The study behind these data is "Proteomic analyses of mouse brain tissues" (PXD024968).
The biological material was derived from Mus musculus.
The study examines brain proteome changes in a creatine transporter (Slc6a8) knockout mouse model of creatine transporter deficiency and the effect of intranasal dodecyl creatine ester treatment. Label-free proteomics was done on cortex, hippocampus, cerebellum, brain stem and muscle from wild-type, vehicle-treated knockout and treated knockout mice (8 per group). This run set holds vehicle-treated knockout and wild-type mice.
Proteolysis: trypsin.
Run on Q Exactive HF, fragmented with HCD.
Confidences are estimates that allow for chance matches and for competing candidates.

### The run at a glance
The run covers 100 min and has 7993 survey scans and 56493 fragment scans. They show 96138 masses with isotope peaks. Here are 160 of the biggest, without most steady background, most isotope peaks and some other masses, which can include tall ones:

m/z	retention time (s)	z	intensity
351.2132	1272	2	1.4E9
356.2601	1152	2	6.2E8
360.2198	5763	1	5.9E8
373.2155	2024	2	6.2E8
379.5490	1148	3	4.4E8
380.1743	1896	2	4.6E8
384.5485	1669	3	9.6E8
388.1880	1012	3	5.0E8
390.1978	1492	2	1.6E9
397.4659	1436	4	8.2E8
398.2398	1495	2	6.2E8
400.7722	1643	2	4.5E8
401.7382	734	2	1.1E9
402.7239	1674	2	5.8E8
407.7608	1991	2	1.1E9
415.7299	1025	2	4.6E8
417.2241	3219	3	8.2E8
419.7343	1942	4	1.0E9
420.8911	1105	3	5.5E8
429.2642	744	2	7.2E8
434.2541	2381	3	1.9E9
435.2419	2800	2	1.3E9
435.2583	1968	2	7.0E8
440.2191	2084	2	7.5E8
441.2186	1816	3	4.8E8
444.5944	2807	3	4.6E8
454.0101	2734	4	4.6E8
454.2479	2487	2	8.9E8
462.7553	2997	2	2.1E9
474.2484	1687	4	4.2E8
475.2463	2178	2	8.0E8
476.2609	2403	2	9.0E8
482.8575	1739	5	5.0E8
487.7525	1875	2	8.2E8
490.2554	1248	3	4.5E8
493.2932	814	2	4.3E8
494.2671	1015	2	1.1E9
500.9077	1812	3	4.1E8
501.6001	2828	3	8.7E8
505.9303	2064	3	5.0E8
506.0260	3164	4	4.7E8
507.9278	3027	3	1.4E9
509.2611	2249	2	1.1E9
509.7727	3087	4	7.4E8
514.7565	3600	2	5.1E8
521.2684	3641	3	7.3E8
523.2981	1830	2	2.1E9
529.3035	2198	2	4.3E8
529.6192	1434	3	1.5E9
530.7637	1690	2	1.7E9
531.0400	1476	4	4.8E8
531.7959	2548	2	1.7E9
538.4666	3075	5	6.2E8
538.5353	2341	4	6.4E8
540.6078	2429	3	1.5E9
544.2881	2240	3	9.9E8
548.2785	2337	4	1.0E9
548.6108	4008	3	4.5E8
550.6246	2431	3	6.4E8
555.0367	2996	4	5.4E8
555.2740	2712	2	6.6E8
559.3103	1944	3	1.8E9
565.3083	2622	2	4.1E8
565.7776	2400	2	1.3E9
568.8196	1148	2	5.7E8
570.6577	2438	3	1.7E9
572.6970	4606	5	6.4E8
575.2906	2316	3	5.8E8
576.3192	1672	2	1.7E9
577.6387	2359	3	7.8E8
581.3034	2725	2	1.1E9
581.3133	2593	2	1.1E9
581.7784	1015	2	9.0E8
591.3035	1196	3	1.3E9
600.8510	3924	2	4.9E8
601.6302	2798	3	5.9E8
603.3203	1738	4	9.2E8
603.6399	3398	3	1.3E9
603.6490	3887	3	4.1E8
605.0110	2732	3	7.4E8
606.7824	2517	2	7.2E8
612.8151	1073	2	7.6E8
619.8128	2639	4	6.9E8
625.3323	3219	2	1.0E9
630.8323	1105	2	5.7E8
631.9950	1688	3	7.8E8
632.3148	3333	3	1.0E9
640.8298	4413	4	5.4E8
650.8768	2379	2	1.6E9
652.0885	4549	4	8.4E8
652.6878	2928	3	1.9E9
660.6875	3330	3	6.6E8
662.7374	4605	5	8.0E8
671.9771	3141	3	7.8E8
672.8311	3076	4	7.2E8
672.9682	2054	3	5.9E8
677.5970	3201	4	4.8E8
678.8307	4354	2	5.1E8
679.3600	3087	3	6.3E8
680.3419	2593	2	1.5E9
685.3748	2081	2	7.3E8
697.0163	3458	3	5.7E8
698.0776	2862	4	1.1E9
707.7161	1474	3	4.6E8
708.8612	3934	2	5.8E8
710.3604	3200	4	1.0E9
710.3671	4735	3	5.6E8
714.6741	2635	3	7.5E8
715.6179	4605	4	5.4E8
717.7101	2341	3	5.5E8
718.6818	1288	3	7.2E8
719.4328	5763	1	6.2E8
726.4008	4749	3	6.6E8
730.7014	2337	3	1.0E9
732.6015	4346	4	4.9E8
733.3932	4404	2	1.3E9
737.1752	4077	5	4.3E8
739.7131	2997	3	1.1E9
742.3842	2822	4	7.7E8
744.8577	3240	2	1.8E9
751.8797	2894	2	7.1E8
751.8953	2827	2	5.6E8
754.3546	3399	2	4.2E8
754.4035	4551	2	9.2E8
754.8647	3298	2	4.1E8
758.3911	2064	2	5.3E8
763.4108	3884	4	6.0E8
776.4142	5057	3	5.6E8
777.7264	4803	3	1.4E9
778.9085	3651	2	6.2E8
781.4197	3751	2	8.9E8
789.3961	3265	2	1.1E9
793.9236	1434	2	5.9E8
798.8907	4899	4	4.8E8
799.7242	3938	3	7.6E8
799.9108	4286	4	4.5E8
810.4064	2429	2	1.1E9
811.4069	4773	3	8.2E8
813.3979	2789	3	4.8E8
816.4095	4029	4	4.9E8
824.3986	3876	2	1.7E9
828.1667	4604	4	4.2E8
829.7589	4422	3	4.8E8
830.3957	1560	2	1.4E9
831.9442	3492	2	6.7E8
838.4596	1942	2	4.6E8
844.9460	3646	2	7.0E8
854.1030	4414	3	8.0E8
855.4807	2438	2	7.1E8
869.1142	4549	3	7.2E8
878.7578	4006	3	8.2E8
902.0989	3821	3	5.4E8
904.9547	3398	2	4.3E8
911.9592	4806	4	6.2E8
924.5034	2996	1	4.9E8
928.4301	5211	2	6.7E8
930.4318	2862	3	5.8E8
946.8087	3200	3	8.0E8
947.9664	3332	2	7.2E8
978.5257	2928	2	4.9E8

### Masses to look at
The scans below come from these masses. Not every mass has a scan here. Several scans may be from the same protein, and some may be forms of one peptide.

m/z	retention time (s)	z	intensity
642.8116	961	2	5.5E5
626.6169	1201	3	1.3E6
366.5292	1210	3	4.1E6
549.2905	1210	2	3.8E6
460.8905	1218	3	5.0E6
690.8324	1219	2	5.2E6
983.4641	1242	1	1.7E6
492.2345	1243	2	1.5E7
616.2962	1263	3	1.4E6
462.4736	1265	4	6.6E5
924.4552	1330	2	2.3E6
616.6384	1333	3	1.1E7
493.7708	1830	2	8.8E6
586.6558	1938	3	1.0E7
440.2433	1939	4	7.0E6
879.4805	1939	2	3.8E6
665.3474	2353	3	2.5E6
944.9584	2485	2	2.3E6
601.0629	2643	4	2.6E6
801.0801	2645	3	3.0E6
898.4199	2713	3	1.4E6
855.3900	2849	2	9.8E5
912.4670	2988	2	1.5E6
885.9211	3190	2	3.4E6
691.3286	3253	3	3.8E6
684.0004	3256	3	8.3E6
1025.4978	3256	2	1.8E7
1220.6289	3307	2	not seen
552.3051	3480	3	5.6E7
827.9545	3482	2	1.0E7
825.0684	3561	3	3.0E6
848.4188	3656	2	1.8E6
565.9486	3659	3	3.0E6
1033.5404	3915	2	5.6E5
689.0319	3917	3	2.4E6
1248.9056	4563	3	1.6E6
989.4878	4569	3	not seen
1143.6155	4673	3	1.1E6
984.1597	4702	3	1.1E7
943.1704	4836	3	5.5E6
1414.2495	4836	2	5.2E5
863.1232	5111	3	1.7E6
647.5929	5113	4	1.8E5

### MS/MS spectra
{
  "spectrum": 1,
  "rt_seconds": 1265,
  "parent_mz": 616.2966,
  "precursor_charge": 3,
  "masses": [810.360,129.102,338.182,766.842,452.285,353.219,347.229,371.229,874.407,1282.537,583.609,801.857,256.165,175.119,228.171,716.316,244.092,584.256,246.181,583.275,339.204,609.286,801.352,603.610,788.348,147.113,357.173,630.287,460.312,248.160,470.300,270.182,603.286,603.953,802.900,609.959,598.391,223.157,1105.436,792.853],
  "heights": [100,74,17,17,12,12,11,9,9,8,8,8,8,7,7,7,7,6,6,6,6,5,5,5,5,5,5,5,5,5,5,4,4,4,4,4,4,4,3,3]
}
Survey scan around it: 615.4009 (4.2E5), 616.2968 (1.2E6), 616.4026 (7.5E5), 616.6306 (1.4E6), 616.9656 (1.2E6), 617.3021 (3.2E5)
Interpreted peaks: 175.119 is y1; 228.171 is b2; 338.182 is y2; 583.275 is y14+++; 583.609 is y14+++ iso1; 630.287 is y4; 716.316 is y11++; 766.842 is y12++; 801.352 is y13-H2O++; 801.857 is y13-H2O++ iso1; 810.360 is y13++; 874.407 is y14++
Rank 1: VKSTGLREGC[+57.0215]EYEYR
Match confidence: confident, 99%
Could also be: nothing close
Source protein: Titin (Ttn, A2ASS6)

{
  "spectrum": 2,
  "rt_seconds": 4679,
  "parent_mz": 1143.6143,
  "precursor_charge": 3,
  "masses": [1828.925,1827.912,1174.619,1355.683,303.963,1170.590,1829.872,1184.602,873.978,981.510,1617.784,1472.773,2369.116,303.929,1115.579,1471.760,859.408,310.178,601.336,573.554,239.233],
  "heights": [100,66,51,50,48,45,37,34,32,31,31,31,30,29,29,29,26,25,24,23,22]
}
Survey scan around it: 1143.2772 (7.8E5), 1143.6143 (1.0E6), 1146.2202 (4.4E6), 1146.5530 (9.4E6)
Interpreted peaks: 310.178 is y2; 859.408 is y7; 1170.590 is y10; 1355.683 is y13; 1617.784 is y15; 1827.912 is y17; 1828.925 is y17 iso1
Rank 1: IVDSGKTTITIGWVKPLFDGGAPITGYTVEYK via the M+2 peak
Match confidence: possible, 60%
Could also be: nothing close
Source protein: Titin (Ttn, A2ASS6), if the peptide is right

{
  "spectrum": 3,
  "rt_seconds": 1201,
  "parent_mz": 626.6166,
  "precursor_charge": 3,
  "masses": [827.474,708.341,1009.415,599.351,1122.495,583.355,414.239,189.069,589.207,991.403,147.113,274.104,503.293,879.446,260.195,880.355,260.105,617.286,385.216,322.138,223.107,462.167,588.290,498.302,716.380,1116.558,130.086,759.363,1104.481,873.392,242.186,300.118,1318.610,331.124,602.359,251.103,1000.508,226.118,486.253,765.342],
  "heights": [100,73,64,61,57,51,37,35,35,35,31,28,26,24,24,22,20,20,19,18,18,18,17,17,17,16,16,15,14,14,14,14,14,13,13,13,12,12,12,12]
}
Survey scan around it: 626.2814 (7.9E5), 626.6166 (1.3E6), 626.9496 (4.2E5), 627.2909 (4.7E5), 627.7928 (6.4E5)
Interpreted peaks: 189.069 is b2; 260.105 is b3; 274.104 is internal ASD; 300.118 is internal SDP; 331.124 is internal GASD; 414.239 is y7++; 462.167 is b5; 503.293 is y4; 589.207 is internal PSDSSD; 602.359 is y5; 708.341 is y13++; 827.474 is y7; 873.392 is y17++; 1116.558 is y10; 1318.610 is y12
Rank 1: MGASDPSDSSDPQVAKER via the M+1 peak
Match confidence: confident, 99%
Could also be: nothing close
Source protein: Titin (Ttn, A2ASS6)

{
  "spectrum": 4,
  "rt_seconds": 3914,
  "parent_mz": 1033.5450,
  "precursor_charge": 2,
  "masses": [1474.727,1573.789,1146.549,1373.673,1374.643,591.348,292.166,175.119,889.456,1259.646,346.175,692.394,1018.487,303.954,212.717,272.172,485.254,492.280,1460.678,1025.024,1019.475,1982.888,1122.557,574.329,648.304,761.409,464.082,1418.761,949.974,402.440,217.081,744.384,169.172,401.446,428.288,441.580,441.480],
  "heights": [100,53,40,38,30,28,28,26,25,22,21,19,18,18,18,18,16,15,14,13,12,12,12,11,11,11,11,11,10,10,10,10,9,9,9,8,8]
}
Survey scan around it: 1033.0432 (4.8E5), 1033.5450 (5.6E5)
Interpreted peaks: 175.119 is y1; 292.166 is internal YK; 346.175 is b3-H2O; 485.254 is y3; 492.280 is b4; 574.329 is b5-NH3; 591.348 is b5; 648.304 is y4; 692.394 is b6; 744.384 is y5-NH3; 761.409 is y5; 889.456 is y7; 1018.487 is y8; 1146.549 is y9; 1259.646 is y10; 1373.673 is y11; 1474.727 is y12; 1573.789 is y13
Rank 1: LSYKVTNLQEGAIYYFR via the M+1 peak
Match confidence: confident, 99%
Could also be: nothing close
Source protein: Titin (Ttn, A2ASS6)

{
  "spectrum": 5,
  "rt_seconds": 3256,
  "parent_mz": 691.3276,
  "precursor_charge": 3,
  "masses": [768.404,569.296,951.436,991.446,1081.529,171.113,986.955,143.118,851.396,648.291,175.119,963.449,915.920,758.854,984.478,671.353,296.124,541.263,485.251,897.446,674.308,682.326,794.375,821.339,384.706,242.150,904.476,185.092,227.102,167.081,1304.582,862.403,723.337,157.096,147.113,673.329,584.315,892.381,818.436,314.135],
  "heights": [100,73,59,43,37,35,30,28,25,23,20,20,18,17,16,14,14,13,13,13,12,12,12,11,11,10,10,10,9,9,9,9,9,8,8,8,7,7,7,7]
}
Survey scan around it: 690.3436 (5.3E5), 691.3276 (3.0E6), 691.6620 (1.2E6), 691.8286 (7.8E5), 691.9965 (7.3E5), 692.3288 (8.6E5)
Interpreted peaks: 143.118 is a2; 157.096 is internal GV; 167.081 is internal PS-H2O; 171.113 is b2; 175.119 is y1; 185.092 is internal PS; 227.102 is internal EP; 242.150 is b3; 296.124 is internal PSE-H2O; 314.135 is internal PSE; 384.706 is y6++; 485.251 is y3; 541.263 is y9++; 584.315 is y4; 671.353 is y5; 723.337 is y13++; 758.854 is y14++; 768.404 is y6; 794.375 is y15++; 851.396 is y16++; 897.446 is y7; 915.920 is y17++; 951.436 is y18++; 963.449 is a11; 984.478 is y8; 986.955 is y19++; 991.446 is b11; 1081.529 is y9; 1304.582 is b14
Rank 1: VAAENAAGVGEPSEPSVFYR + a sodium ion in place of a proton (+21.982 Da) (site open)
Match confidence: probable, 90%
Could also be: nothing close
Source protein: Titin (Ttn, A2ASS6)

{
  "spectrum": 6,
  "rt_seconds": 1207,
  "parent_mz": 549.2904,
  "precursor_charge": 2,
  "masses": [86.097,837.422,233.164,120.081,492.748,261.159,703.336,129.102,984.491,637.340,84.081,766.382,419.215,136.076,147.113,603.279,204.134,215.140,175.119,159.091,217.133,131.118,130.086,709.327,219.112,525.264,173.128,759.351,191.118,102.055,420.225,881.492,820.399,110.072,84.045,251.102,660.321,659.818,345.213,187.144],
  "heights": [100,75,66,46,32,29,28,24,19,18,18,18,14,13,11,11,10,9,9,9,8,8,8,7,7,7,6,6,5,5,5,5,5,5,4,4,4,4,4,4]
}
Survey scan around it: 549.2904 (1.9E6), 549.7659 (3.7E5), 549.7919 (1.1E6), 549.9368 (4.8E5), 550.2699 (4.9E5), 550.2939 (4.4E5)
Interpreted peaks: 84.045 is immonium E-H2O; 84.081 is immonium K-NH3; 86.097 is immonium L/I; 102.055 is immonium E; 120.081 is immonium F; 129.102 is y1-H2O; 130.086 is y1-NH3; 136.076 is immonium Y; 147.113 is y1; 191.118 is internal FA-CO; 204.134 is y2; 219.112 is internal FA; 233.164 is a2; 261.159 is b2; 419.215 is y7++; 492.748 is y8++; 637.340 is y5; 766.382 is y6; 820.399 is y7-NH3; 837.422 is y7; 984.491 is y8
Rank 1: IFAENRYGK
Match confidence: confident, 99%
Could also be: nothing close
Source protein: Titin (Ttn, A2ASS6)

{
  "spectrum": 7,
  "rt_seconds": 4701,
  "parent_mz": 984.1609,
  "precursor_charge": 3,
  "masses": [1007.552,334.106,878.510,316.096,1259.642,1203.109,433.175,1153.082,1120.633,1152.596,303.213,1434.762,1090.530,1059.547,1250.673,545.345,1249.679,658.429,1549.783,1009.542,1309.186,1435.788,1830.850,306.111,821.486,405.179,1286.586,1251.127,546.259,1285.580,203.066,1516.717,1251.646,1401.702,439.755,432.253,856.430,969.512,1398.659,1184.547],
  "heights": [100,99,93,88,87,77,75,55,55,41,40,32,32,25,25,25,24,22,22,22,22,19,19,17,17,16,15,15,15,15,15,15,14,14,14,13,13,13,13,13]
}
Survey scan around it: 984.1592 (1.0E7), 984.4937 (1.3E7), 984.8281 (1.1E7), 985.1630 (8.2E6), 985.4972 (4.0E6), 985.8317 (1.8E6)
Interpreted peaks: 203.066 is b2; 303.213 is y2; 306.111 is a3; 316.096 is b3-H2O; 334.106 is b3; 405.179 is a4; 432.253 is y3; 433.175 is b4; 439.755 is y7++; 545.345 is y4; 546.259 is b5; 658.429 is y5; 821.486 is y6; 878.510 is y7; 1007.552 is y8; 1059.547 is y19++; 1090.530 is b9; 1120.633 is y9; 1152.596 is y20++; 1203.109 is y21++; 1249.679 is y10; 1250.673 is y10 iso1; 1259.642 is y22++; 1309.186 is y23++; 1401.702 is b12; 1434.762 is y13; 1516.717 is b13; 1549.783 is y14; 1830.850 is b17
Rank 1: DSMVLTWTRPVDDGGAEIEGYILEKR
Match confidence: confident, 99%
Could also be: nothing close
Source protein: Titin (Ttn, A2ASS6)

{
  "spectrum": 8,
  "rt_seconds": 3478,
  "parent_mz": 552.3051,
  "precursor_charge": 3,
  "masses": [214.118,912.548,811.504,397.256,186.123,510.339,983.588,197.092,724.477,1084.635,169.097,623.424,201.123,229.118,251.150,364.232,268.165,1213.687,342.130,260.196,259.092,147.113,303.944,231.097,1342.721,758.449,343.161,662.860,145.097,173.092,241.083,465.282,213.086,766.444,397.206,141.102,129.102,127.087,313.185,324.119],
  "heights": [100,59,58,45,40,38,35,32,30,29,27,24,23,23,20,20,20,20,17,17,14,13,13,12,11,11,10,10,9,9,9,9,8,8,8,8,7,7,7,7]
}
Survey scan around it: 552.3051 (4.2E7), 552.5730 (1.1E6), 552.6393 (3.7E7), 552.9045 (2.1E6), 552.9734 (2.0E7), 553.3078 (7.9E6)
Interpreted peaks: 129.102 is y1-H2O; 145.097 is internal TA-CO; 147.113 is y1; 173.092 is internal TA; 186.123 is a2; 197.092 is b2-NH3; 201.123 is internal VE-CO; 213.086 is internal ET-H2O; 214.118 is b2; 229.118 is internal VE; 231.097 is internal ET; 241.083 is internal EE-H2O; 251.150 is internal LH; 259.092 is internal EE; 260.196 is y2; 313.185 is b3; 343.161 is internal NVE; 364.232 is internal ILH; 397.256 is y3; 465.282 is internal TILH; 510.339 is y4; 623.424 is y5; 662.860 is y12-H2O++; 724.477 is y6; 811.504 is y7; 912.548 is y8; 983.588 is y9; 1084.635 is y10; 1213.687 is y11; 1342.721 is y12
Rank 1: VNVEETATSTILHIK
Match confidence: confident, 99%
Could also be: nothing close
Source protein: Titin (Ttn, A2ASS6)

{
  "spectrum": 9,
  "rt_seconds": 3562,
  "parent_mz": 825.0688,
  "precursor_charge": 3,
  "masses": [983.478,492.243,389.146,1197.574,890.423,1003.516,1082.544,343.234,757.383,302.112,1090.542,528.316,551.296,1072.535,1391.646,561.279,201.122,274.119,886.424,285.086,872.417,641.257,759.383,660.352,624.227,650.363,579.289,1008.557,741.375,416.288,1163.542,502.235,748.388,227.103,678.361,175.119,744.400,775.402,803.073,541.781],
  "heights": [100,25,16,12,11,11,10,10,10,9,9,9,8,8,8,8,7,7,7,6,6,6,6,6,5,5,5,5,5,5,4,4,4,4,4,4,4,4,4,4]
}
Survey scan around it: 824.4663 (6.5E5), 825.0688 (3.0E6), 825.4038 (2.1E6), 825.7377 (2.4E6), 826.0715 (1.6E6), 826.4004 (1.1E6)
Interpreted peaks: 201.122 is a2; 227.103 is internal PE; 274.119 is internal SW; 302.112 is internal WD; 343.234 is y3; 389.146 is internal SWD; 492.243 is y10++; 528.316 is y6; 541.781 is y11++; 741.375 is b7-H2O; 757.383 is y8; 759.383 is b7; 872.417 is b8-H2O; 886.424 is y9; 890.423 is b8; 983.478 is y10; 1003.516 is b9; 1082.544 is y11; 1090.542 is b10; 1197.574 is y12; 1391.646 is b12
Rank 1: EVTKETAMLSWDVPENDGGAPVK
Match confidence: confident, 99%
Could also be: nothing close
Source protein: Titin (Ttn, A2ASS6)

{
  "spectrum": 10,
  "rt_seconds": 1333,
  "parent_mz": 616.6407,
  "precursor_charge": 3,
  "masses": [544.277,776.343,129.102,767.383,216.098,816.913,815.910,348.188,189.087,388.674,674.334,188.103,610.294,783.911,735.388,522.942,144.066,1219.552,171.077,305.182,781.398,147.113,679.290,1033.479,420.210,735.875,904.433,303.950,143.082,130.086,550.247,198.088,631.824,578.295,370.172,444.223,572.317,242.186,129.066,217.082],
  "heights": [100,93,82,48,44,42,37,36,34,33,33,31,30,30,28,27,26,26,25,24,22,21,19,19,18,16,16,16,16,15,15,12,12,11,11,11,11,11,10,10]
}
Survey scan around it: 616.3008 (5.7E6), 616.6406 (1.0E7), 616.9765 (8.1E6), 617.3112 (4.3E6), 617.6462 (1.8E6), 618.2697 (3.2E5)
Interpreted peaks: 129.102 is y1-H2O; 130.086 is y1-NH3; 147.113 is y1; 188.103 is a2; 189.087 is internal ES-CO; 198.088 is b2-H2O; 216.098 is b2; 217.082 is internal ES; 242.186 is internal IK; 348.188 is y4; 370.172 is b4-H2O; 388.674 is y8++; 444.223 is internal KWE; 550.247 is y6; 572.317 is internal KWEK; 674.334 is y12++; 679.290 is y7; 776.343 is y8; 781.398 is y14++; 816.913 is y15++; 904.433 is y9; 1033.479 is y10; 1219.552 is y11
Rank 1: NTATIKWEKPESDGGSK
Match confidence: confident, 99%
Could also be: nothing close
Source protein: Titin (Ttn, A2ASS6)

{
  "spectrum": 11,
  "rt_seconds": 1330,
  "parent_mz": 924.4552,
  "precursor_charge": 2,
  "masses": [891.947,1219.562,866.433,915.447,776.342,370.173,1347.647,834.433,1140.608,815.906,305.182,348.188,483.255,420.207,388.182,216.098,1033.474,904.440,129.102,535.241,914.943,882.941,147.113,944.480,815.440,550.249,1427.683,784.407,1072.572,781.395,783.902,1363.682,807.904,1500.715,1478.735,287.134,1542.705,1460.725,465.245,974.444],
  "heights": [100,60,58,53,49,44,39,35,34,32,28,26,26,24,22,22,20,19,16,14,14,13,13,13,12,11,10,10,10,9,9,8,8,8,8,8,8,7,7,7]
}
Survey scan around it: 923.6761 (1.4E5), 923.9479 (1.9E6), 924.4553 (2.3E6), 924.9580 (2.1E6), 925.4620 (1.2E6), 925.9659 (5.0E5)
Same neutral mass as scan 10, in a different charge state and at about the same time. Shared peaks include that scan's y1, y4, y6, y8, y9, y10, y11 and y14++.
Interpreted peaks: 129.102 is y1-H2O; 147.113 is y1; 216.098 is b2; 287.134 is b3; 348.188 is y4; 370.173 is b4-H2O; 388.182 is b4; 483.255 is b5-H2O; 550.249 is y6; 776.342 is y8; 781.395 is y14++; 807.904 is b15++; 815.440 is b7; 904.440 is y9; 915.447 is precursor-H2O++; 944.480 is b8; 1033.474 is y10; 1072.572 is b9; 1219.562 is y11; 1347.647 is y12; 1460.725 is y13; 1500.715 is b13
Rank 1: NTATIKWEKPESDGGSK
Match confidence: probable, 90%
Could also be: nothing close
Source protein: Titin (Ttn, A2ASS6)
Another precursor seems to contribute: DTPPKREEM[+15.9949]VLDDSAK (2+, m/z 923.95): 305.182 is y3; 420.207 is y4; 1427.683 is b12; 1542.705 is b13

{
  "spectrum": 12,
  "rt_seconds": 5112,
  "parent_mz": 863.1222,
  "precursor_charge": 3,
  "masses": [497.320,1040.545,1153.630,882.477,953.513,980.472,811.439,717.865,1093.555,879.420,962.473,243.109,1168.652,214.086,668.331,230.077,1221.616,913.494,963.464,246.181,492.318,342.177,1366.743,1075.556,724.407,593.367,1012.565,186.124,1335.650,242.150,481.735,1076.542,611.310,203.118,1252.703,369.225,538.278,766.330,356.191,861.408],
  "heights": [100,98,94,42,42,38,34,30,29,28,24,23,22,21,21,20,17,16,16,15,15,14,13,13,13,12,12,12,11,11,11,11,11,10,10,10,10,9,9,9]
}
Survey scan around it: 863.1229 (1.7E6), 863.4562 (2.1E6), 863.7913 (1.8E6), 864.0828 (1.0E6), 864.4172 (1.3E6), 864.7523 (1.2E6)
Interpreted peaks: 186.124 is internal GK; 230.077 is b2; 242.150 is internal IQ; 243.109 is internal QN; 246.181 is y2; 342.177 is internal QNV; 356.191 is internal IQN; 481.735 is b9-H2O++; 492.318 is y4; 538.278 is b10-H2O++; 593.367 is y5; 611.310 is b11++; 668.331 is b12++; 717.865 is b13++; 724.407 is y6; 766.330 is b7; 811.439 is y7; 861.408 is b8-H2O; 879.420 is b8; 882.477 is y8; 953.513 is y9; 980.472 is b9; 1040.545 is y10; 1093.555 is b10; 1153.630 is y11; 1221.616 is b11; 1252.703 is y12; 1335.650 is b12; 1366.743 is y13
Rank 1: NDSGKYTLTIQNVLSAASMTFVVK
Match confidence: confident, 99%
Could also be: nothing close
Source protein: Titin (Ttn, A2ASS6)
Another precursor seems to contribute: FM[+15.9949]EYEMDLTFVGVVGMLDPPRK (3+, m/z 864.09): 497.320 is y4; 913.494 is y8; 1012.565 is y9; 1168.652 is y11

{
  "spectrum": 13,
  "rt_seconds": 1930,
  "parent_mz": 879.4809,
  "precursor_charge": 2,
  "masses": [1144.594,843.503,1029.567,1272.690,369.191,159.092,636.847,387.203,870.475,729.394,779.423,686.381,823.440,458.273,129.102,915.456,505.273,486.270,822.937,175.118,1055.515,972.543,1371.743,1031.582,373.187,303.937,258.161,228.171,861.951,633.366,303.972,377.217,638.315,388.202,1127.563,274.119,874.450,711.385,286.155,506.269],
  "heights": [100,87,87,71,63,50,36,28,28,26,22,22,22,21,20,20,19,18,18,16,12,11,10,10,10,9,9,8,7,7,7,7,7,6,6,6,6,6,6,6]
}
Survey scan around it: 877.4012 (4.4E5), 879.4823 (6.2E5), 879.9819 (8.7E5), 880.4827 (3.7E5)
Interpreted peaks: 159.092 is immonium W; 175.118 is y1; 228.171 is internal VK; 258.161 is internal WV-CO; 274.119 is internal SW; 286.155 is internal WV; 369.191 is b3-H2O; 373.187 is internal SWV; 377.217 is y3; 387.203 is b3; 458.273 is a4; 486.270 is b4; 505.273 is y4; 633.366 is y5; 636.847 is y11++; 686.381 is y12++; 711.385 is b6-H2O; 729.394 is b6; 779.423 is y13++; 822.937 is y14++; 823.440 is y14++ iso1; 843.503 is y7; 870.475 is precursor-H2O++; 915.456 is b8; 972.543 is y8; 1029.567 is y9; 1127.563 is y10-NH3; 1144.594 is y10; 1272.690 is y11
Rank 1: ISWVKDGEPLKQTTR
Match confidence: confident, 99%
Could also be: nothing close
Source protein: Titin (Ttn, A2ASS6)

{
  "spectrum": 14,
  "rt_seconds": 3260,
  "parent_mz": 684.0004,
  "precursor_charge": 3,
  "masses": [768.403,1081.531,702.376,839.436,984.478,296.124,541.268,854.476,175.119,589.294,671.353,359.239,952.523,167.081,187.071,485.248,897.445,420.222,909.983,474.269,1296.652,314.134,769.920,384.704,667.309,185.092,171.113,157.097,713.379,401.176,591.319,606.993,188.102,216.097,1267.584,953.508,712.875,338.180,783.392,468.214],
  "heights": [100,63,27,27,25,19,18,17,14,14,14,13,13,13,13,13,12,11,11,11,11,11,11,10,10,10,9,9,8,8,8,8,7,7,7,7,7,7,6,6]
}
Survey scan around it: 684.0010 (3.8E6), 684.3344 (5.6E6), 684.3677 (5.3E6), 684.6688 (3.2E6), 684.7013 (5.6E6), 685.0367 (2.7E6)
Compared with scan 5, this peptide measures about 21.98 Da lighter. Shared peaks include that scan's y3, y5, y6, y6++, y7, y8, y9 and y9++.
Interpreted peaks: 157.097 is internal GV; 167.081 is internal PS-H2O; 171.113 is b2; 175.119 is y1; 185.092 is internal PS; 187.071 is internal GE; 296.124 is internal EPS-H2O; 314.134 is internal EPS; 338.180 is y2; 384.704 is y6++; 485.248 is y3; 541.268 is y9++; 667.309 is b8-NH3; 671.353 is y5; 768.403 is y6; 783.392 is b9; 897.445 is y7; 984.478 is y8; 1081.531 is y9; 1267.584 is y11
Rank 1: VAAENAAGVGEPSEPSVFYR
Match confidence: confident, 99%
Could also be: nothing close
Source protein: Titin (Ttn, A2ASS6)
Another precursor seems to contribute: NTQGILKDTQLHLDDALR (3+, m/z 684.37): 216.097 is b2; 359.239 is y3; 401.176 is b4; 474.269 is y4; 589.294 is y5; 702.376 is y6; 839.436 is y7; 952.523 is y8; 1296.652 is y11

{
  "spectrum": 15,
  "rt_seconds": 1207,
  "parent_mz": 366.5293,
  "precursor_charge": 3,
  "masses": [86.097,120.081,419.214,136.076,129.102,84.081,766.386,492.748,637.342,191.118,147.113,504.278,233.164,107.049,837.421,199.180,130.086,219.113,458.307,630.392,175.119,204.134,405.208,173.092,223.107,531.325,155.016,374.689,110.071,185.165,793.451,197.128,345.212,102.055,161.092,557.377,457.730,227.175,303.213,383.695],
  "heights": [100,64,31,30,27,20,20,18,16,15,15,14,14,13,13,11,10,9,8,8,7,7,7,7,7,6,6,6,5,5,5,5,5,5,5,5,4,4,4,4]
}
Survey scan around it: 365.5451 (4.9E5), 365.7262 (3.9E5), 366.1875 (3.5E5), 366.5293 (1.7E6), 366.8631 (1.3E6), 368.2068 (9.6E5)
Same neutral mass as scan 6, at another charge and at about the same time. Recurring here: that scan's y1, y2, y5, y6, y7, y7++ and y8++.
Interpreted peaks: 84.081 is immonium K-NH3; 86.097 is immonium L/I; 102.055 is immonium E; 120.081 is immonium F; 129.102 is y1-H2O; 130.086 is y1-NH3; 136.076 is immonium Y; 147.113 is y1; 191.118 is internal FA-CO; 204.134 is y2; 219.113 is internal FA; 233.164 is a2; 374.689 is y6-H2O++; 383.695 is y6++; 419.214 is y7++; 492.748 is y8++; 637.342 is y5; 766.386 is y6; 837.421 is y7
Rank 1: IFAENRYGK
Match confidence: confident, 99%
Could also be: nothing close
Source protein: Titin (Ttn, A2ASS6)

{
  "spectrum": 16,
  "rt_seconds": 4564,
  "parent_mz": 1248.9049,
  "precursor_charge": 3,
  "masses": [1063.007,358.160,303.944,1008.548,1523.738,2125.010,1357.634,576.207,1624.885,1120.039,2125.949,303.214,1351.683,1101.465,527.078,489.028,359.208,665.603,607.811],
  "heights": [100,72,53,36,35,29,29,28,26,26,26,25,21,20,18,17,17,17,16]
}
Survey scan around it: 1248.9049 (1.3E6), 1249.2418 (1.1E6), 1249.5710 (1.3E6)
Interpreted peaks: 303.214 is y2; 358.160 is b3; 1008.548 is y8; 1063.007 is y18++; 1101.465 is b10-H2O; 1120.039 is y19++; 2125.010 is y18
Rank 1: IDEVSC[+57.0215]DNVSISWNPPEYDGGC[+57.0215]QISNYIVEKR via the M+1 peak
Match confidence: possible, 55%
Could also be: nothing close
Source protein: Titin (Ttn, A2ASS6), if the peptide is right

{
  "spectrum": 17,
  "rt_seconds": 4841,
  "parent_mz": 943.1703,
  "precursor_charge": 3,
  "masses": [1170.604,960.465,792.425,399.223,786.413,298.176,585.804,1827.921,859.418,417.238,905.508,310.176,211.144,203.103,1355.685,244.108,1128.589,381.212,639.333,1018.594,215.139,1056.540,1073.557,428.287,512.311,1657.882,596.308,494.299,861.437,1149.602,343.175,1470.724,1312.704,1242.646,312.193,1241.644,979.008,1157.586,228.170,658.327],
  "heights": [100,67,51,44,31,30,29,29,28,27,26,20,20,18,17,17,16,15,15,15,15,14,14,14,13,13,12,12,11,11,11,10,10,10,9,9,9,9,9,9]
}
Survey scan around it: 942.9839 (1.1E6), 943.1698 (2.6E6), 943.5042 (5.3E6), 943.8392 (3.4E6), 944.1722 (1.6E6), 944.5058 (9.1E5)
Interpreted peaks: 203.103 is b2; 211.144 is internal PL; 215.139 is internal TI; 228.170 is internal VK; 244.108 is internal GW; 298.176 is b3-H2O; 310.176 is y2; 312.193 is internal PIT; 343.175 is internal GWV; 399.223 is b4-H2O; 417.238 is b4; 512.311 is b5-H2O; 585.804 is y10++; 639.333 is y5; 859.418 is y7; 960.465 is y8; 1056.540 is y9-NH3; 1073.557 is y9; 1149.602 is y21++; 1170.604 is y10; 1241.644 is y11; 1242.646 is y11 iso1; 1355.685 is y13; 1470.724 is y14; 1657.882 is b16; 1827.921 is y17
Rank 1: TTITIGWVKPLFDGGAPITGYTVEYK
Match confidence: confident, 99%
Could also be: nothing close
Source protein: Titin (Ttn, A2ASS6)
Another precursor seems to contribute: LAMQEFM[+15.9949]ILPVGASSFK (2+, m/z 942.98): 381.212 is y3; 596.308 is y6; 792.425 is y8; 905.508 is y9; 1018.594 is y10; 1312.704 is y12

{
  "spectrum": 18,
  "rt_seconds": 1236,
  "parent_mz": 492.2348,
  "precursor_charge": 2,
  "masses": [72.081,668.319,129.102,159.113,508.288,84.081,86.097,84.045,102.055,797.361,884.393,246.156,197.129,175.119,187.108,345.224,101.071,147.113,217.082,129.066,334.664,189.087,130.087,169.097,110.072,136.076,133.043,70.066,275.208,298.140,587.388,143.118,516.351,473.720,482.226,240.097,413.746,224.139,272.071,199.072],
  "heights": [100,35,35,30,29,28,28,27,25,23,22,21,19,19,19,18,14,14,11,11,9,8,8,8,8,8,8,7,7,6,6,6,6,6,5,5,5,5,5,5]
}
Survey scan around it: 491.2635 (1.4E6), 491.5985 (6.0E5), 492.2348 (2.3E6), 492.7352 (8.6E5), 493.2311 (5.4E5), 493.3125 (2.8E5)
Interpreted peaks: 72.081 is immonium V; 84.045 is immonium E-H2O; 102.055 is immonium E; 133.043 is immonium C(cam); 136.076 is immonium Y; 159.113 is a2; 169.097 is b2-H2O; 175.119 is y1; 187.108 is b2; 189.087 is internal SE-CO; 199.072 is internal SE-H2O; 217.082 is internal SE; 246.156 is y2; 298.140 is b3-H2O; 334.664 is y5++; 345.224 is y3; 508.288 is y4; 668.319 is y5; 797.361 is y6; 884.393 is y7
Rank 1: VSEC[+57.0215]YVAR
Match confidence: confident, 99%
Could also be: nothing close
Source protein: Titin (Ttn, A2ASS6)

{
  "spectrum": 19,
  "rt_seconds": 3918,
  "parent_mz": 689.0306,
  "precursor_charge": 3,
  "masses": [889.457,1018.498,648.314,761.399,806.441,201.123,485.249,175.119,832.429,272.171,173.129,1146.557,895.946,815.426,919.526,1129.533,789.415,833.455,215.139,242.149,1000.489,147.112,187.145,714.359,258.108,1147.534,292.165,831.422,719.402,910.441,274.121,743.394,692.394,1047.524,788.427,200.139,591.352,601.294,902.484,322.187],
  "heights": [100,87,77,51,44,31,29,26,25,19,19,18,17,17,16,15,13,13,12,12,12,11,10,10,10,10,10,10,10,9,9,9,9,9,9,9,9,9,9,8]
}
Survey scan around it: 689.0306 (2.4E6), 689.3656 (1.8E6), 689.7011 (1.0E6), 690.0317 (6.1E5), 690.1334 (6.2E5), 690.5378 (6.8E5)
Interpreted peaks: 173.129 is a2; 175.119 is y1; 201.123 is b2; 242.149 is internal LQ; 258.108 is internal QE; 292.165 is internal YK; 322.187 is y2; 485.249 is y3; 591.352 is b5; 648.314 is y4; 692.394 is b6; 761.399 is y5; 788.427 is b7-H2O; 789.415 is b7-NH3; 806.441 is b7; 832.429 is y6; 889.457 is y7; 919.526 is b8; 1000.489 is y8-H2O; 1018.498 is y8; 1129.533 is y9-NH3; 1146.557 is y9
Rank 1: LSYKVTNLQEGAIYYFR
Match confidence: confident, 99%
Could also be: nothing close
Source protein: Titin (Ttn, A2ASS6)

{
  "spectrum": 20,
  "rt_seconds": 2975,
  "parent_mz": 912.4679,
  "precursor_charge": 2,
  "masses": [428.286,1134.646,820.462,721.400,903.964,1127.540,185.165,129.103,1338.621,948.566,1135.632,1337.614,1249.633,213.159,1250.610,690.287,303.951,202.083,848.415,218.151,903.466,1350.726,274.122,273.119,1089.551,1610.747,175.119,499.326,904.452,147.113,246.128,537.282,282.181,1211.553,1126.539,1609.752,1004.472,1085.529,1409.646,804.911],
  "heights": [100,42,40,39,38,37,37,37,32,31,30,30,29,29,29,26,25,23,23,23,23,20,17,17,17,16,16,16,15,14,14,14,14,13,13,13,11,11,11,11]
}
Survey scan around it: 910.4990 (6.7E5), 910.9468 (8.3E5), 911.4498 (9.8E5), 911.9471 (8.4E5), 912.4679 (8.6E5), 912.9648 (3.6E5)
Interpreted peaks: 175.119 is y1; 537.282 is y4; 690.287 is b6; 721.400 is y6; 804.911 is y13++; 820.462 is y7; 848.415 is y14++; 903.466 is precursor-H2O++; 903.964 is precursor-NH3++; 948.566 is y8; 1004.472 is b8; 1085.529 is b9-H2O; 1134.646 is y9; 1350.726 is y11
Rank 1: KSEETDWKVAIQSFR
Match confidence: confident, 99%
Could also be: nothing close
Source protein: Titin (Ttn, A2ASS6)

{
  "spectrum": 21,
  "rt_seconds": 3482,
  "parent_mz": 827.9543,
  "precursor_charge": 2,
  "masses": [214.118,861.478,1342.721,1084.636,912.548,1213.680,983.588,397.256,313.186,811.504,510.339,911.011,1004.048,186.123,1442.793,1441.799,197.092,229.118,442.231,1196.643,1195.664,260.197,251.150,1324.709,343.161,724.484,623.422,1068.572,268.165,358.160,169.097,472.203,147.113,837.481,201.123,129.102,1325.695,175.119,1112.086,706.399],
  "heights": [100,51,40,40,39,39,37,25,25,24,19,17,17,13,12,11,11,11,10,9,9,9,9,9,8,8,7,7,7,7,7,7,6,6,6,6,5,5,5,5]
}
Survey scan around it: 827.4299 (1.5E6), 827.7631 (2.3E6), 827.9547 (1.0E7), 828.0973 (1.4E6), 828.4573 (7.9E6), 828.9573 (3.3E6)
The same neutral mass as scan 8, at another charge and at about the same time. Shared peaks include that scan's y4, y5, y7, y8, y9, y10, y11 and y12.
Interpreted peaks: 129.102 is y1-H2O; 147.113 is y1; 186.123 is a2; 197.092 is b2-NH3; 201.123 is internal VE-CO; 214.118 is b2; 229.118 is internal VE; 251.150 is internal LH; 260.197 is y2; 313.186 is b3; 343.161 is internal NVE; 358.160 is internal VEE; 397.256 is y3; 442.231 is b4; 472.203 is internal NVEE; 510.339 is y4; 623.422 is y5; 811.504 is y7; 912.548 is y8; 983.588 is y9; 1084.636 is y10; 1195.664 is y11-H2O; 1196.643 is y11-NH3; 1213.680 is y11; 1324.709 is y12-H2O; 1325.695 is y12-NH3; 1342.721 is y12; 1441.799 is y13; 1442.793 is y13 iso1
Rank 1: VNVEETATSTILHIK
Match confidence: confident, 99%
Could also be: nothing close
Source protein: Titin (Ttn, A2ASS6)

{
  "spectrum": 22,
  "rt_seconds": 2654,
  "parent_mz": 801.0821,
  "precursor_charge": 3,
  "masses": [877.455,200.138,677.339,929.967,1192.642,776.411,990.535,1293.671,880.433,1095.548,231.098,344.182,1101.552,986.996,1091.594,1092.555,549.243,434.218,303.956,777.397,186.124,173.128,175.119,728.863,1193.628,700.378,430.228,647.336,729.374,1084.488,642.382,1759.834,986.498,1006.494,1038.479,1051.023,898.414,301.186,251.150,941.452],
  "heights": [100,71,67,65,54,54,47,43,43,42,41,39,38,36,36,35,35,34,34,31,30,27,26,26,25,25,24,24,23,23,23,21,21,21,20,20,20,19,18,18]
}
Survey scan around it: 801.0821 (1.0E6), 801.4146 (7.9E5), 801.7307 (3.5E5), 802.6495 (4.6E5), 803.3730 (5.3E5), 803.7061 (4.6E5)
Interpreted peaks: 175.119 is y1; 200.138 is b2; 231.098 is internal TE; 301.186 is b3; 344.182 is internal TEI; 430.228 is b4; 434.218 is y3; 549.243 is y4; 642.382 is b6; 647.336 is y11++; 677.339 is y5; 728.863 is y12++; 776.411 is y6; 777.397 is y13-H2O++; 877.455 is y7; 880.433 is y15++; 929.967 is y16++; 986.498 is y17++; 986.996 is y17++ iso1; 990.535 is y8; 1051.023 is y18++; 1091.594 is y9; 1092.555 is y19-H2O++; 1101.552 is y19++; 1192.642 is y10; 1293.671 is y11; 1759.834 is y15
Rank 1: AKTEIVSTDYTTTLTVKDC[+57.0215]VR
Match confidence: confident, 99%
Could also be: nothing close
Source protein: Titin (Ttn, A2ASS6)

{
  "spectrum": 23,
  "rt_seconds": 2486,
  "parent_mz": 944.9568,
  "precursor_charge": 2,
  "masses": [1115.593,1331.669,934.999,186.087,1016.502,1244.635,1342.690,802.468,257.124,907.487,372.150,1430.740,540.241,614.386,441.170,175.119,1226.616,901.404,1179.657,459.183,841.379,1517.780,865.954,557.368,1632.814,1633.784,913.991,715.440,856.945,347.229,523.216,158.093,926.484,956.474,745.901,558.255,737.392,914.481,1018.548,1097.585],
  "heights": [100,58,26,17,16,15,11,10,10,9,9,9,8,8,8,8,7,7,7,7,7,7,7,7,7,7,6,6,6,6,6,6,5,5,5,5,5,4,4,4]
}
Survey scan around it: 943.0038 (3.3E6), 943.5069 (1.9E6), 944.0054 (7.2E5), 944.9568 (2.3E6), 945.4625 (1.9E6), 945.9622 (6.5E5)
Interpreted peaks: 158.093 is a2; 186.087 is b2; 257.124 is b3; 347.229 is y3; 372.150 is b4; 441.170 is b5-H2O; 459.183 is b5; 540.241 is b6-H2O; 557.368 is y5; 558.255 is b6; 614.386 is y6; 715.440 is y7; 802.468 is y8; 914.481 is y9-NH3; 1018.548 is y10; 1097.585 is y11-H2O; 1115.593 is y11; 1226.616 is y12-H2O; 1244.635 is y12; 1331.669 is y13; 1430.740 is y14; 1517.780 is y15
Rank 1: NAADSVSEPSESTGPITVK
Match confidence: confident, 99%
Could also be: nothing close
Source protein: Titin (Ttn, A2ASS6)

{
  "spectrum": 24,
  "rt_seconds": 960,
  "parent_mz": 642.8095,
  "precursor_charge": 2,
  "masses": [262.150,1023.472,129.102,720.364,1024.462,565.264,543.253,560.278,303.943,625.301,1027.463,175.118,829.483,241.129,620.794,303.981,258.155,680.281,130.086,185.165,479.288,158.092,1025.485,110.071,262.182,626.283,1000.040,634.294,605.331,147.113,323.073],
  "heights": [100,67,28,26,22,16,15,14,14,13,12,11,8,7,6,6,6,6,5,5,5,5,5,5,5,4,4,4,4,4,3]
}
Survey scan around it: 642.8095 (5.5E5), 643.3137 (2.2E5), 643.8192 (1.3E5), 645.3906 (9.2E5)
Interpreted peaks: 158.092 is y1-NH3; 175.118 is y1; 241.129 is b2-NH3; 258.155 is b2; 262.150 is y2; 634.294 is precursor-NH3++; 680.281 is y6; 720.364 is b6; 1023.472 is b9; 1027.463 is y9
Rank 1: TRAYIDSTDSR
Match confidence: confident, 99%
Could also be: nothing close
Source protein: Titin (Ttn, A2ASS6)

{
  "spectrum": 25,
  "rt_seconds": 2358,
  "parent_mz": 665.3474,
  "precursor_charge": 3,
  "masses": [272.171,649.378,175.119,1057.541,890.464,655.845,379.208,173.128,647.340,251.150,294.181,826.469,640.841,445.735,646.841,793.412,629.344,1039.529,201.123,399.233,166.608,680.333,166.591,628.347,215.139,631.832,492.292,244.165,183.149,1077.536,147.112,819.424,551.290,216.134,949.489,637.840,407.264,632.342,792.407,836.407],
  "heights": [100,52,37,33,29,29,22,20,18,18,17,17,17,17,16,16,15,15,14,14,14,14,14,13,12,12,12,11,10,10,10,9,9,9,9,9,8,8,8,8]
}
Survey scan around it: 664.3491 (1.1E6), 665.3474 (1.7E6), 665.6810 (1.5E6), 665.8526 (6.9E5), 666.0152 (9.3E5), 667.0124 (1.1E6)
Interpreted peaks: 147.112 is y1; 173.128 is a2; 201.123 is b2; 445.735 is y8++; 551.290 is y5; 680.333 is y6; 793.412 is y7; 826.469 is y8-CH4SO; 890.464 is y8
Rank 1: VTGVNKYGVGEPLESM[+15.9949]AVK
Match confidence: probable, 90%
Could also be: nothing close
Source protein: Titin (Ttn, A2ASS6)

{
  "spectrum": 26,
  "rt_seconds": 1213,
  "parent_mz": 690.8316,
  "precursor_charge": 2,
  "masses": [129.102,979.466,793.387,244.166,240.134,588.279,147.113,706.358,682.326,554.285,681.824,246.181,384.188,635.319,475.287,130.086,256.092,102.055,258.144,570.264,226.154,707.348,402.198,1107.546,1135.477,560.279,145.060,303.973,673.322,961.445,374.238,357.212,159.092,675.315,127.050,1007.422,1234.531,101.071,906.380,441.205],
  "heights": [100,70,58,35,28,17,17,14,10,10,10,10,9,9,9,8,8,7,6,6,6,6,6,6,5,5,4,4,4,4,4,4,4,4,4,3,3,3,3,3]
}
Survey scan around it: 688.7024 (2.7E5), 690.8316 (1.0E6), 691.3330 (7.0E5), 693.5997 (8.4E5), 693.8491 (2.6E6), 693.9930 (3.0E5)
Interpreted peaks: 101.071 is immonium Q; 102.055 is immonium E; 127.050 is b2-H2O; 129.102 is y1-H2O; 130.086 is y1-NH3; 145.060 is b2; 147.113 is y1; 159.092 is immonium W; 240.134 is internal EK-H2O; 246.181 is y2; 256.092 is b3-H2O; 258.144 is internal EK; 357.212 is y3-NH3; 374.238 is y3; 384.188 is b4-H2O; 402.198 is b4; 475.287 is y4; 554.285 is y9++; 560.279 is a5; 570.264 is b5-H2O; 588.279 is b5; 635.319 is y5; 675.315 is b6; 681.824 is precursor-H2O++; 682.326 is precursor-NH3++; 706.358 is y6; 793.387 is y7; 906.380 is b8; 961.445 is y8-H2O; 979.466 is y8; 1007.422 is b9; 1107.546 is y9; 1135.477 is b10; 1234.531 is b11
Rank 1: GSEKWSAC[+57.0215]TQVK
Match confidence: confident, 99%
Could also be: nothing close
Source protein: Titin (Ttn, A2ASS6)

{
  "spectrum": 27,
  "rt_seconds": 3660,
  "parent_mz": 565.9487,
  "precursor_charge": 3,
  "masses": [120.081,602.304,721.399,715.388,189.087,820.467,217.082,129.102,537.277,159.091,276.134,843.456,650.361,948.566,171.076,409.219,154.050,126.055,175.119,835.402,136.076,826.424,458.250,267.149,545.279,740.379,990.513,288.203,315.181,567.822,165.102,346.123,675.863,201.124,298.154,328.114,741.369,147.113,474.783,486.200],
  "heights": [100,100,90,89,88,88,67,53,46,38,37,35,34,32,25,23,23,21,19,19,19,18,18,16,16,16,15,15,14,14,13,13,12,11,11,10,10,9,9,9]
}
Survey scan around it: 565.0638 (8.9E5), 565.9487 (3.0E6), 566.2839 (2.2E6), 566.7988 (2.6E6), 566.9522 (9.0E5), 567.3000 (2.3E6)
Relative to scan 20, this peptide measures about 128.10 Da lighter. Shared peaks include scan 20's y1, y4, y6, y7 and y8.
Interpreted peaks: 120.081 is immonium F; 159.091 is immonium W; 175.119 is y1; 189.087 is a2; 217.082 is b2; 315.181 is internal WK; 328.114 is b3-H2O; 346.123 is b3; 409.219 is y3; 474.783 is y8++; 537.277 is y4; 567.822 is y9++; 650.361 is y5; 675.863 is y11++; 721.399 is y6; 740.379 is y12++; 820.467 is y7; 948.566 is y8
Rank 1: SEETDWKVAIQSFR
Match confidence: confident, 99%
Could also be: nothing close
Source protein: Titin (Ttn, A2ASS6)
Another precursor seems to contribute: AAFQLGSPWR (2+, m/z 566.80): 458.250 is y3; 545.279 is y4; 602.304 is y5; 715.388 is y6; 990.513 is y8

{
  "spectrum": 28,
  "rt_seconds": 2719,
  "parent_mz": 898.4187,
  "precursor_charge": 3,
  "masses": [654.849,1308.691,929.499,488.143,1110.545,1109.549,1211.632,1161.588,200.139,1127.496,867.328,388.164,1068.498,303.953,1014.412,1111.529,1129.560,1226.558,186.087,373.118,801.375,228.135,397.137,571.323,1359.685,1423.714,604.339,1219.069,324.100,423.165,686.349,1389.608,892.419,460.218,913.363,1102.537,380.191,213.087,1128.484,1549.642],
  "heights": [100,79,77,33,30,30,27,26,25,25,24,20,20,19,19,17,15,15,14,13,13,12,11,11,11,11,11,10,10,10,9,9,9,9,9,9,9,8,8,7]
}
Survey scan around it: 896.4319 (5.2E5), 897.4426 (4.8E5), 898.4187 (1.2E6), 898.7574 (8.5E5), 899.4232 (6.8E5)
Interpreted peaks: 186.087 is b2; 571.323 is y5; 686.349 is y6; 801.375 is y7; 892.419 is precursor-H2O+++; 1068.498 is y20++; 1109.549 is y21-NH3++; 1219.069 is y23++
Rank 1: NAADSVSEPSESTGPITVKDDVEAPR, carrying a sodium ion in place of a proton (+21.982 Da) at an undetermined site
Match confidence: possible, 40%
Could also be: nothing close
Source protein: Titin (Ttn, A2ASS6), if the peptide is right

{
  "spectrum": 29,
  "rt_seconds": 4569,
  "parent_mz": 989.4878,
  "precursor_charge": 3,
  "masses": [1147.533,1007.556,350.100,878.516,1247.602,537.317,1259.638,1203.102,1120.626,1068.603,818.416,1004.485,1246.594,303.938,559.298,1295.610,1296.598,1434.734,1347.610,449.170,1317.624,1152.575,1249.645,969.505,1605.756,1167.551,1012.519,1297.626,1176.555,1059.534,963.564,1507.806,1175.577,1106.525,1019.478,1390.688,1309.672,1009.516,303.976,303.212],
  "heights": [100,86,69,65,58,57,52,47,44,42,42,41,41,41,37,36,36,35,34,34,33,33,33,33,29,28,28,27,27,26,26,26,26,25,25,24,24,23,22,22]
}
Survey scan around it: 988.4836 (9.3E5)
Compared with scan 7, the neutral mass is about 15.98 Da heavier. The peaks in common include scan 7's y7, y8, y9, y13, y19++, y20++, y21++ and y22++. Moved by the same mass: scan 7's b9 to 1106.525.
Interpreted peaks: 303.212 is y2; 350.100 is b3; 449.170 is b4; 878.516 is y7; 1007.556 is y8; 1059.534 is y19++; 1106.525 is b9; 1120.626 is y9; 1152.575 is y20++; 1203.102 is y21++; 1259.638 is y22++; 1434.734 is y13
Rank 1: DSM[+15.9949]VLTWTRPVDDGGAEIEGYILEKR
Match confidence: probable, 90%
Could also be: nothing close
Source protein: Titin (Ttn, A2ASS6)

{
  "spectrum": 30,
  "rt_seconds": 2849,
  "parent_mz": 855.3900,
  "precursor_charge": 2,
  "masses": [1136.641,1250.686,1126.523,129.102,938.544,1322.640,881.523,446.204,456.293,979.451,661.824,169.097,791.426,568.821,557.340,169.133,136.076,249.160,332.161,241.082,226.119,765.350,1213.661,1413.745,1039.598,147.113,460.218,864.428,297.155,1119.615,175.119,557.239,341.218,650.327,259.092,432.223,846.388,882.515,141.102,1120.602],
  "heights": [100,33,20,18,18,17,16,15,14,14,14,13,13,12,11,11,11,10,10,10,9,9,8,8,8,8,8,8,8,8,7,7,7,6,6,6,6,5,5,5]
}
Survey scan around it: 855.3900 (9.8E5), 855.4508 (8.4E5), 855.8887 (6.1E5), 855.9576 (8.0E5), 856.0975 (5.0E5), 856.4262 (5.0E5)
Interpreted peaks: 129.102 is y1-H2O; 147.113 is y1; 241.082 is b2-H2O; 259.092 is b2; 650.327 is y5; 661.824 is y11++; 765.350 is y6; 846.388 is precursor-H2O++; 864.428 is y7; 979.451 is y8; 1126.523 is y9; 1322.640 is y11
Rank 1: EEEPVFDVDSEMRK
Match confidence: confident, 99%
Could also be: nothing close
Source protein: Titin (Ttn, A2ASS6)
Another precursor seems to contribute: GAPAYNPTGPQVTPLAR (2+, m/z 855.45): 175.119 is y1; 226.119 is b3; 297.155 is b4; 456.293 is y4; 460.218 is b5; 557.340 is y5; 881.523 is y8; 938.544 is y9; 1136.641 is y11; 1250.686 is y12; 1413.745 is y13

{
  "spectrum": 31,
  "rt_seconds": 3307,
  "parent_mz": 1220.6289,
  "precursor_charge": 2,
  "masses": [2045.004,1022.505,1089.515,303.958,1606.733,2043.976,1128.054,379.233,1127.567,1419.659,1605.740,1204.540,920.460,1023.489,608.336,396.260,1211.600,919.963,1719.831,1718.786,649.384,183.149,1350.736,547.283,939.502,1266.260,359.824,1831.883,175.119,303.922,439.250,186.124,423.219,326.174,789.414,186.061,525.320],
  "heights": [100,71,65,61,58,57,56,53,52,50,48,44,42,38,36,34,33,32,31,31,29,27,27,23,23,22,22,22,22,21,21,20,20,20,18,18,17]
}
Interpreted peaks: 175.119 is y1; 186.124 is b2; 379.233 is b4-NH3; 396.260 is b4; 439.250 is internal IPDI; 547.283 is y5; 608.336 is b6; 789.414 is y7; 1022.505 is y18++; 1089.515 is y10; 1127.567 is y20++; 1204.540 is y11; 1211.600 is precursor-NH3++; 1350.736 is b12; 1419.659 is y13; 1605.740 is y14; 1606.733 is y14 iso1; 1831.883 is y16; 2043.976 is y18
Rank 1: GKPIPDIIWSKDGNELEETAAR via the M+1 peak
Match confidence: probable, 90%
Could also be: nothing close
Source protein: Titin (Ttn, A2ASS6)

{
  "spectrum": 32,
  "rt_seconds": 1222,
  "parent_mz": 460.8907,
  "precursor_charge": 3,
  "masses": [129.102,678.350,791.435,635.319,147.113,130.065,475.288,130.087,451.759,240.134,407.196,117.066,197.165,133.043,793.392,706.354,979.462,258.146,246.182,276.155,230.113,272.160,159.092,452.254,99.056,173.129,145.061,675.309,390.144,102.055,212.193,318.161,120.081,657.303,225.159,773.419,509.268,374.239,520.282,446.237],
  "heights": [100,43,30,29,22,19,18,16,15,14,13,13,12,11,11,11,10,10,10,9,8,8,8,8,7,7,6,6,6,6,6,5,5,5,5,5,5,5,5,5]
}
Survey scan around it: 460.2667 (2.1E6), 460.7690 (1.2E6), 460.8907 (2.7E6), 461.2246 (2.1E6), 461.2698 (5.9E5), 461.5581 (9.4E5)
Same neutral mass as scan 26, at another charge and at about the same time. Recurring here: that scan's y1, y2, y3, y4, y5, y6, y7 and y8.
Interpreted peaks: 102.055 is immonium E; 117.066 is a2; 129.102 is y1-H2O; 130.087 is y1-NH3; 133.043 is immonium C(cam); 145.061 is b2; 147.113 is y1; 159.092 is immonium W; 246.182 is y2; 318.161 is y5++; 374.239 is y3; 390.144 is internal C[+57.0215]TQ; 475.288 is y4; 635.319 is y5; 657.303 is b6-H2O; 675.309 is b6; 706.354 is y6; 793.392 is y7; 979.462 is y8
Rank 1: GSEKWSAC[+57.0215]TQVK
Match confidence: confident, 99%
Could also be: nothing close
Source protein: Titin (Ttn, A2ASS6)
Another precursor seems to contribute: KLSAIMEK (2+, m/z 460.26): 276.155 is y2; 407.196 is y3; 520.282 is y4; 678.350 is y6; 773.419 is b7; 791.435 is y7

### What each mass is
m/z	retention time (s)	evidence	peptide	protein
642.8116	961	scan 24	TRAYIDSTDSR	Ttn
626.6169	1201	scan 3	MGASDPSDSSDPQVAKER via the M+1 peak	Ttn
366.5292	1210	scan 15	IFAENRYGK	Ttn
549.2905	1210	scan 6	IFAENRYGK	Ttn
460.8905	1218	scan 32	GSEKWSAC[+57.0215]TQVK	Ttn
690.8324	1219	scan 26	GSEKWSAC[+57.0215]TQVK	Ttn
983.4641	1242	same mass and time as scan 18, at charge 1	VSEC[+57.0215]YVAR	Ttn
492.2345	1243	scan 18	VSEC[+57.0215]YVAR	Ttn
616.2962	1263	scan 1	VKSTGLREGC[+57.0215]EYEYR	Ttn
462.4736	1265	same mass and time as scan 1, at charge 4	VKSTGLREGC[+57.0215]EYEYR	Ttn
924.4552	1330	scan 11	NTATIKWEKPESDGGSK	Ttn
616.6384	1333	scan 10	NTATIKWEKPESDGGSK	Ttn
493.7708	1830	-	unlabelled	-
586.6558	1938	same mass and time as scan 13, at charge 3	ISWVKDGEPLKQTTR	Ttn
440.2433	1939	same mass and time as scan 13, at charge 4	ISWVKDGEPLKQTTR	Ttn
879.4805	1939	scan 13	ISWVKDGEPLKQTTR	Ttn
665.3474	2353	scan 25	VTGVNKYGVGEPLESM[+15.9949]AVK	Ttn
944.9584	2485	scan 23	NAADSVSEPSESTGPITVK	Ttn
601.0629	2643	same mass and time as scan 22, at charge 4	AKTEIVSTDYTTTLTVKDC[+57.0215]VR	Ttn
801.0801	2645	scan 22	AKTEIVSTDYTTTLTVKDC[+57.0215]VR	Ttn
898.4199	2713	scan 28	NAADSVSEPSESTGPITVKDDVEAPR with a sodium ion in place of a proton (+21.982 Da) (unlocalised) (only a guess)	Ttn, if the peptide is right
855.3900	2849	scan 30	EEEPVFDVDSEMRK	Ttn
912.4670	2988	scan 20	KSEETDWKVAIQSFR	Ttn
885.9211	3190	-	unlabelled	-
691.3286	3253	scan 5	VAAENAAGVGEPSEPSVFYR plus a sodium ion in place of a proton (+21.982 Da), site not determined	Ttn
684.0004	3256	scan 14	VAAENAAGVGEPSEPSVFYR	Ttn
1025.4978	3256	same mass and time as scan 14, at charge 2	VAAENAAGVGEPSEPSVFYR	Ttn
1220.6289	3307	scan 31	GKPIPDIIWSKDGNELEETAAR via the M+1 peak	Ttn
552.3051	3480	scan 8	VNVEETATSTILHIK	Ttn
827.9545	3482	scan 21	VNVEETATSTILHIK	Ttn
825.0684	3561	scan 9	EVTKETAMLSWDVPENDGGAPVK	Ttn
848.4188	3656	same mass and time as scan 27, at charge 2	SEETDWKVAIQSFR	Ttn
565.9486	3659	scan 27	SEETDWKVAIQSFR	Ttn
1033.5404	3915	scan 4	LSYKVTNLQEGAIYYFR via the M+1 peak	Ttn
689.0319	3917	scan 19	LSYKVTNLQEGAIYYFR	Ttn
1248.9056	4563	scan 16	IDEVSC[+57.0215]DNVSISWNPPEYDGGC[+57.0215]QISNYIVEKR via the M+1 peak (uncertain)	Ttn, if the peptide is right
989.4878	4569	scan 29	DSM[+15.9949]VLTWTRPVDDGGAEIEGYILEKR	Ttn
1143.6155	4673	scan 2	IVDSGKTTITIGWVKPLFDGGAPITGYTVEYK via the M+2 peak (uncertain)	Ttn, if the peptide is right
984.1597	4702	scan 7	DSMVLTWTRPVDDGGAEIEGYILEKR	Ttn
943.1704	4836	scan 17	TTITIGWVKPLFDGGAPITGYTVEYK	Ttn
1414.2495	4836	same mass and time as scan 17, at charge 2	TTITIGWVKPLFDGGAPITGYTVEYK	Ttn
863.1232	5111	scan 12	NDSGKYTLTIQNVLSAASMTFVVK	Ttn
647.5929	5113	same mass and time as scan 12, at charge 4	NDSGKYTLTIQNVLSAASMTFVVK	Ttn

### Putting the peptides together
- Scans 1, 3, 4, 5, 6, 7, 8, 9, 10, 11, 12, 13, 14, 15, 17, 18, 19, 20, 21, 22, 23, 24, 25, 26, 27, 29, 30, 31 and 32: 22 peptides of Titin (Ttn, A2ASS6). These scans cover residues 26132-26161, 26268-26276, 26382-26389, 26522-26543, 26705-26730, 26765-26784, 27099-27115, 27127-27138, 27552-27570, 27623-27643, 27746-27764, 27831-27845, 27887-27927, 27952-27983, 28018-28028, 28039-28062, 28077-28099 and 28123-28139 of its 35213 residues. Scans 2, 16 and 28 may belong here too.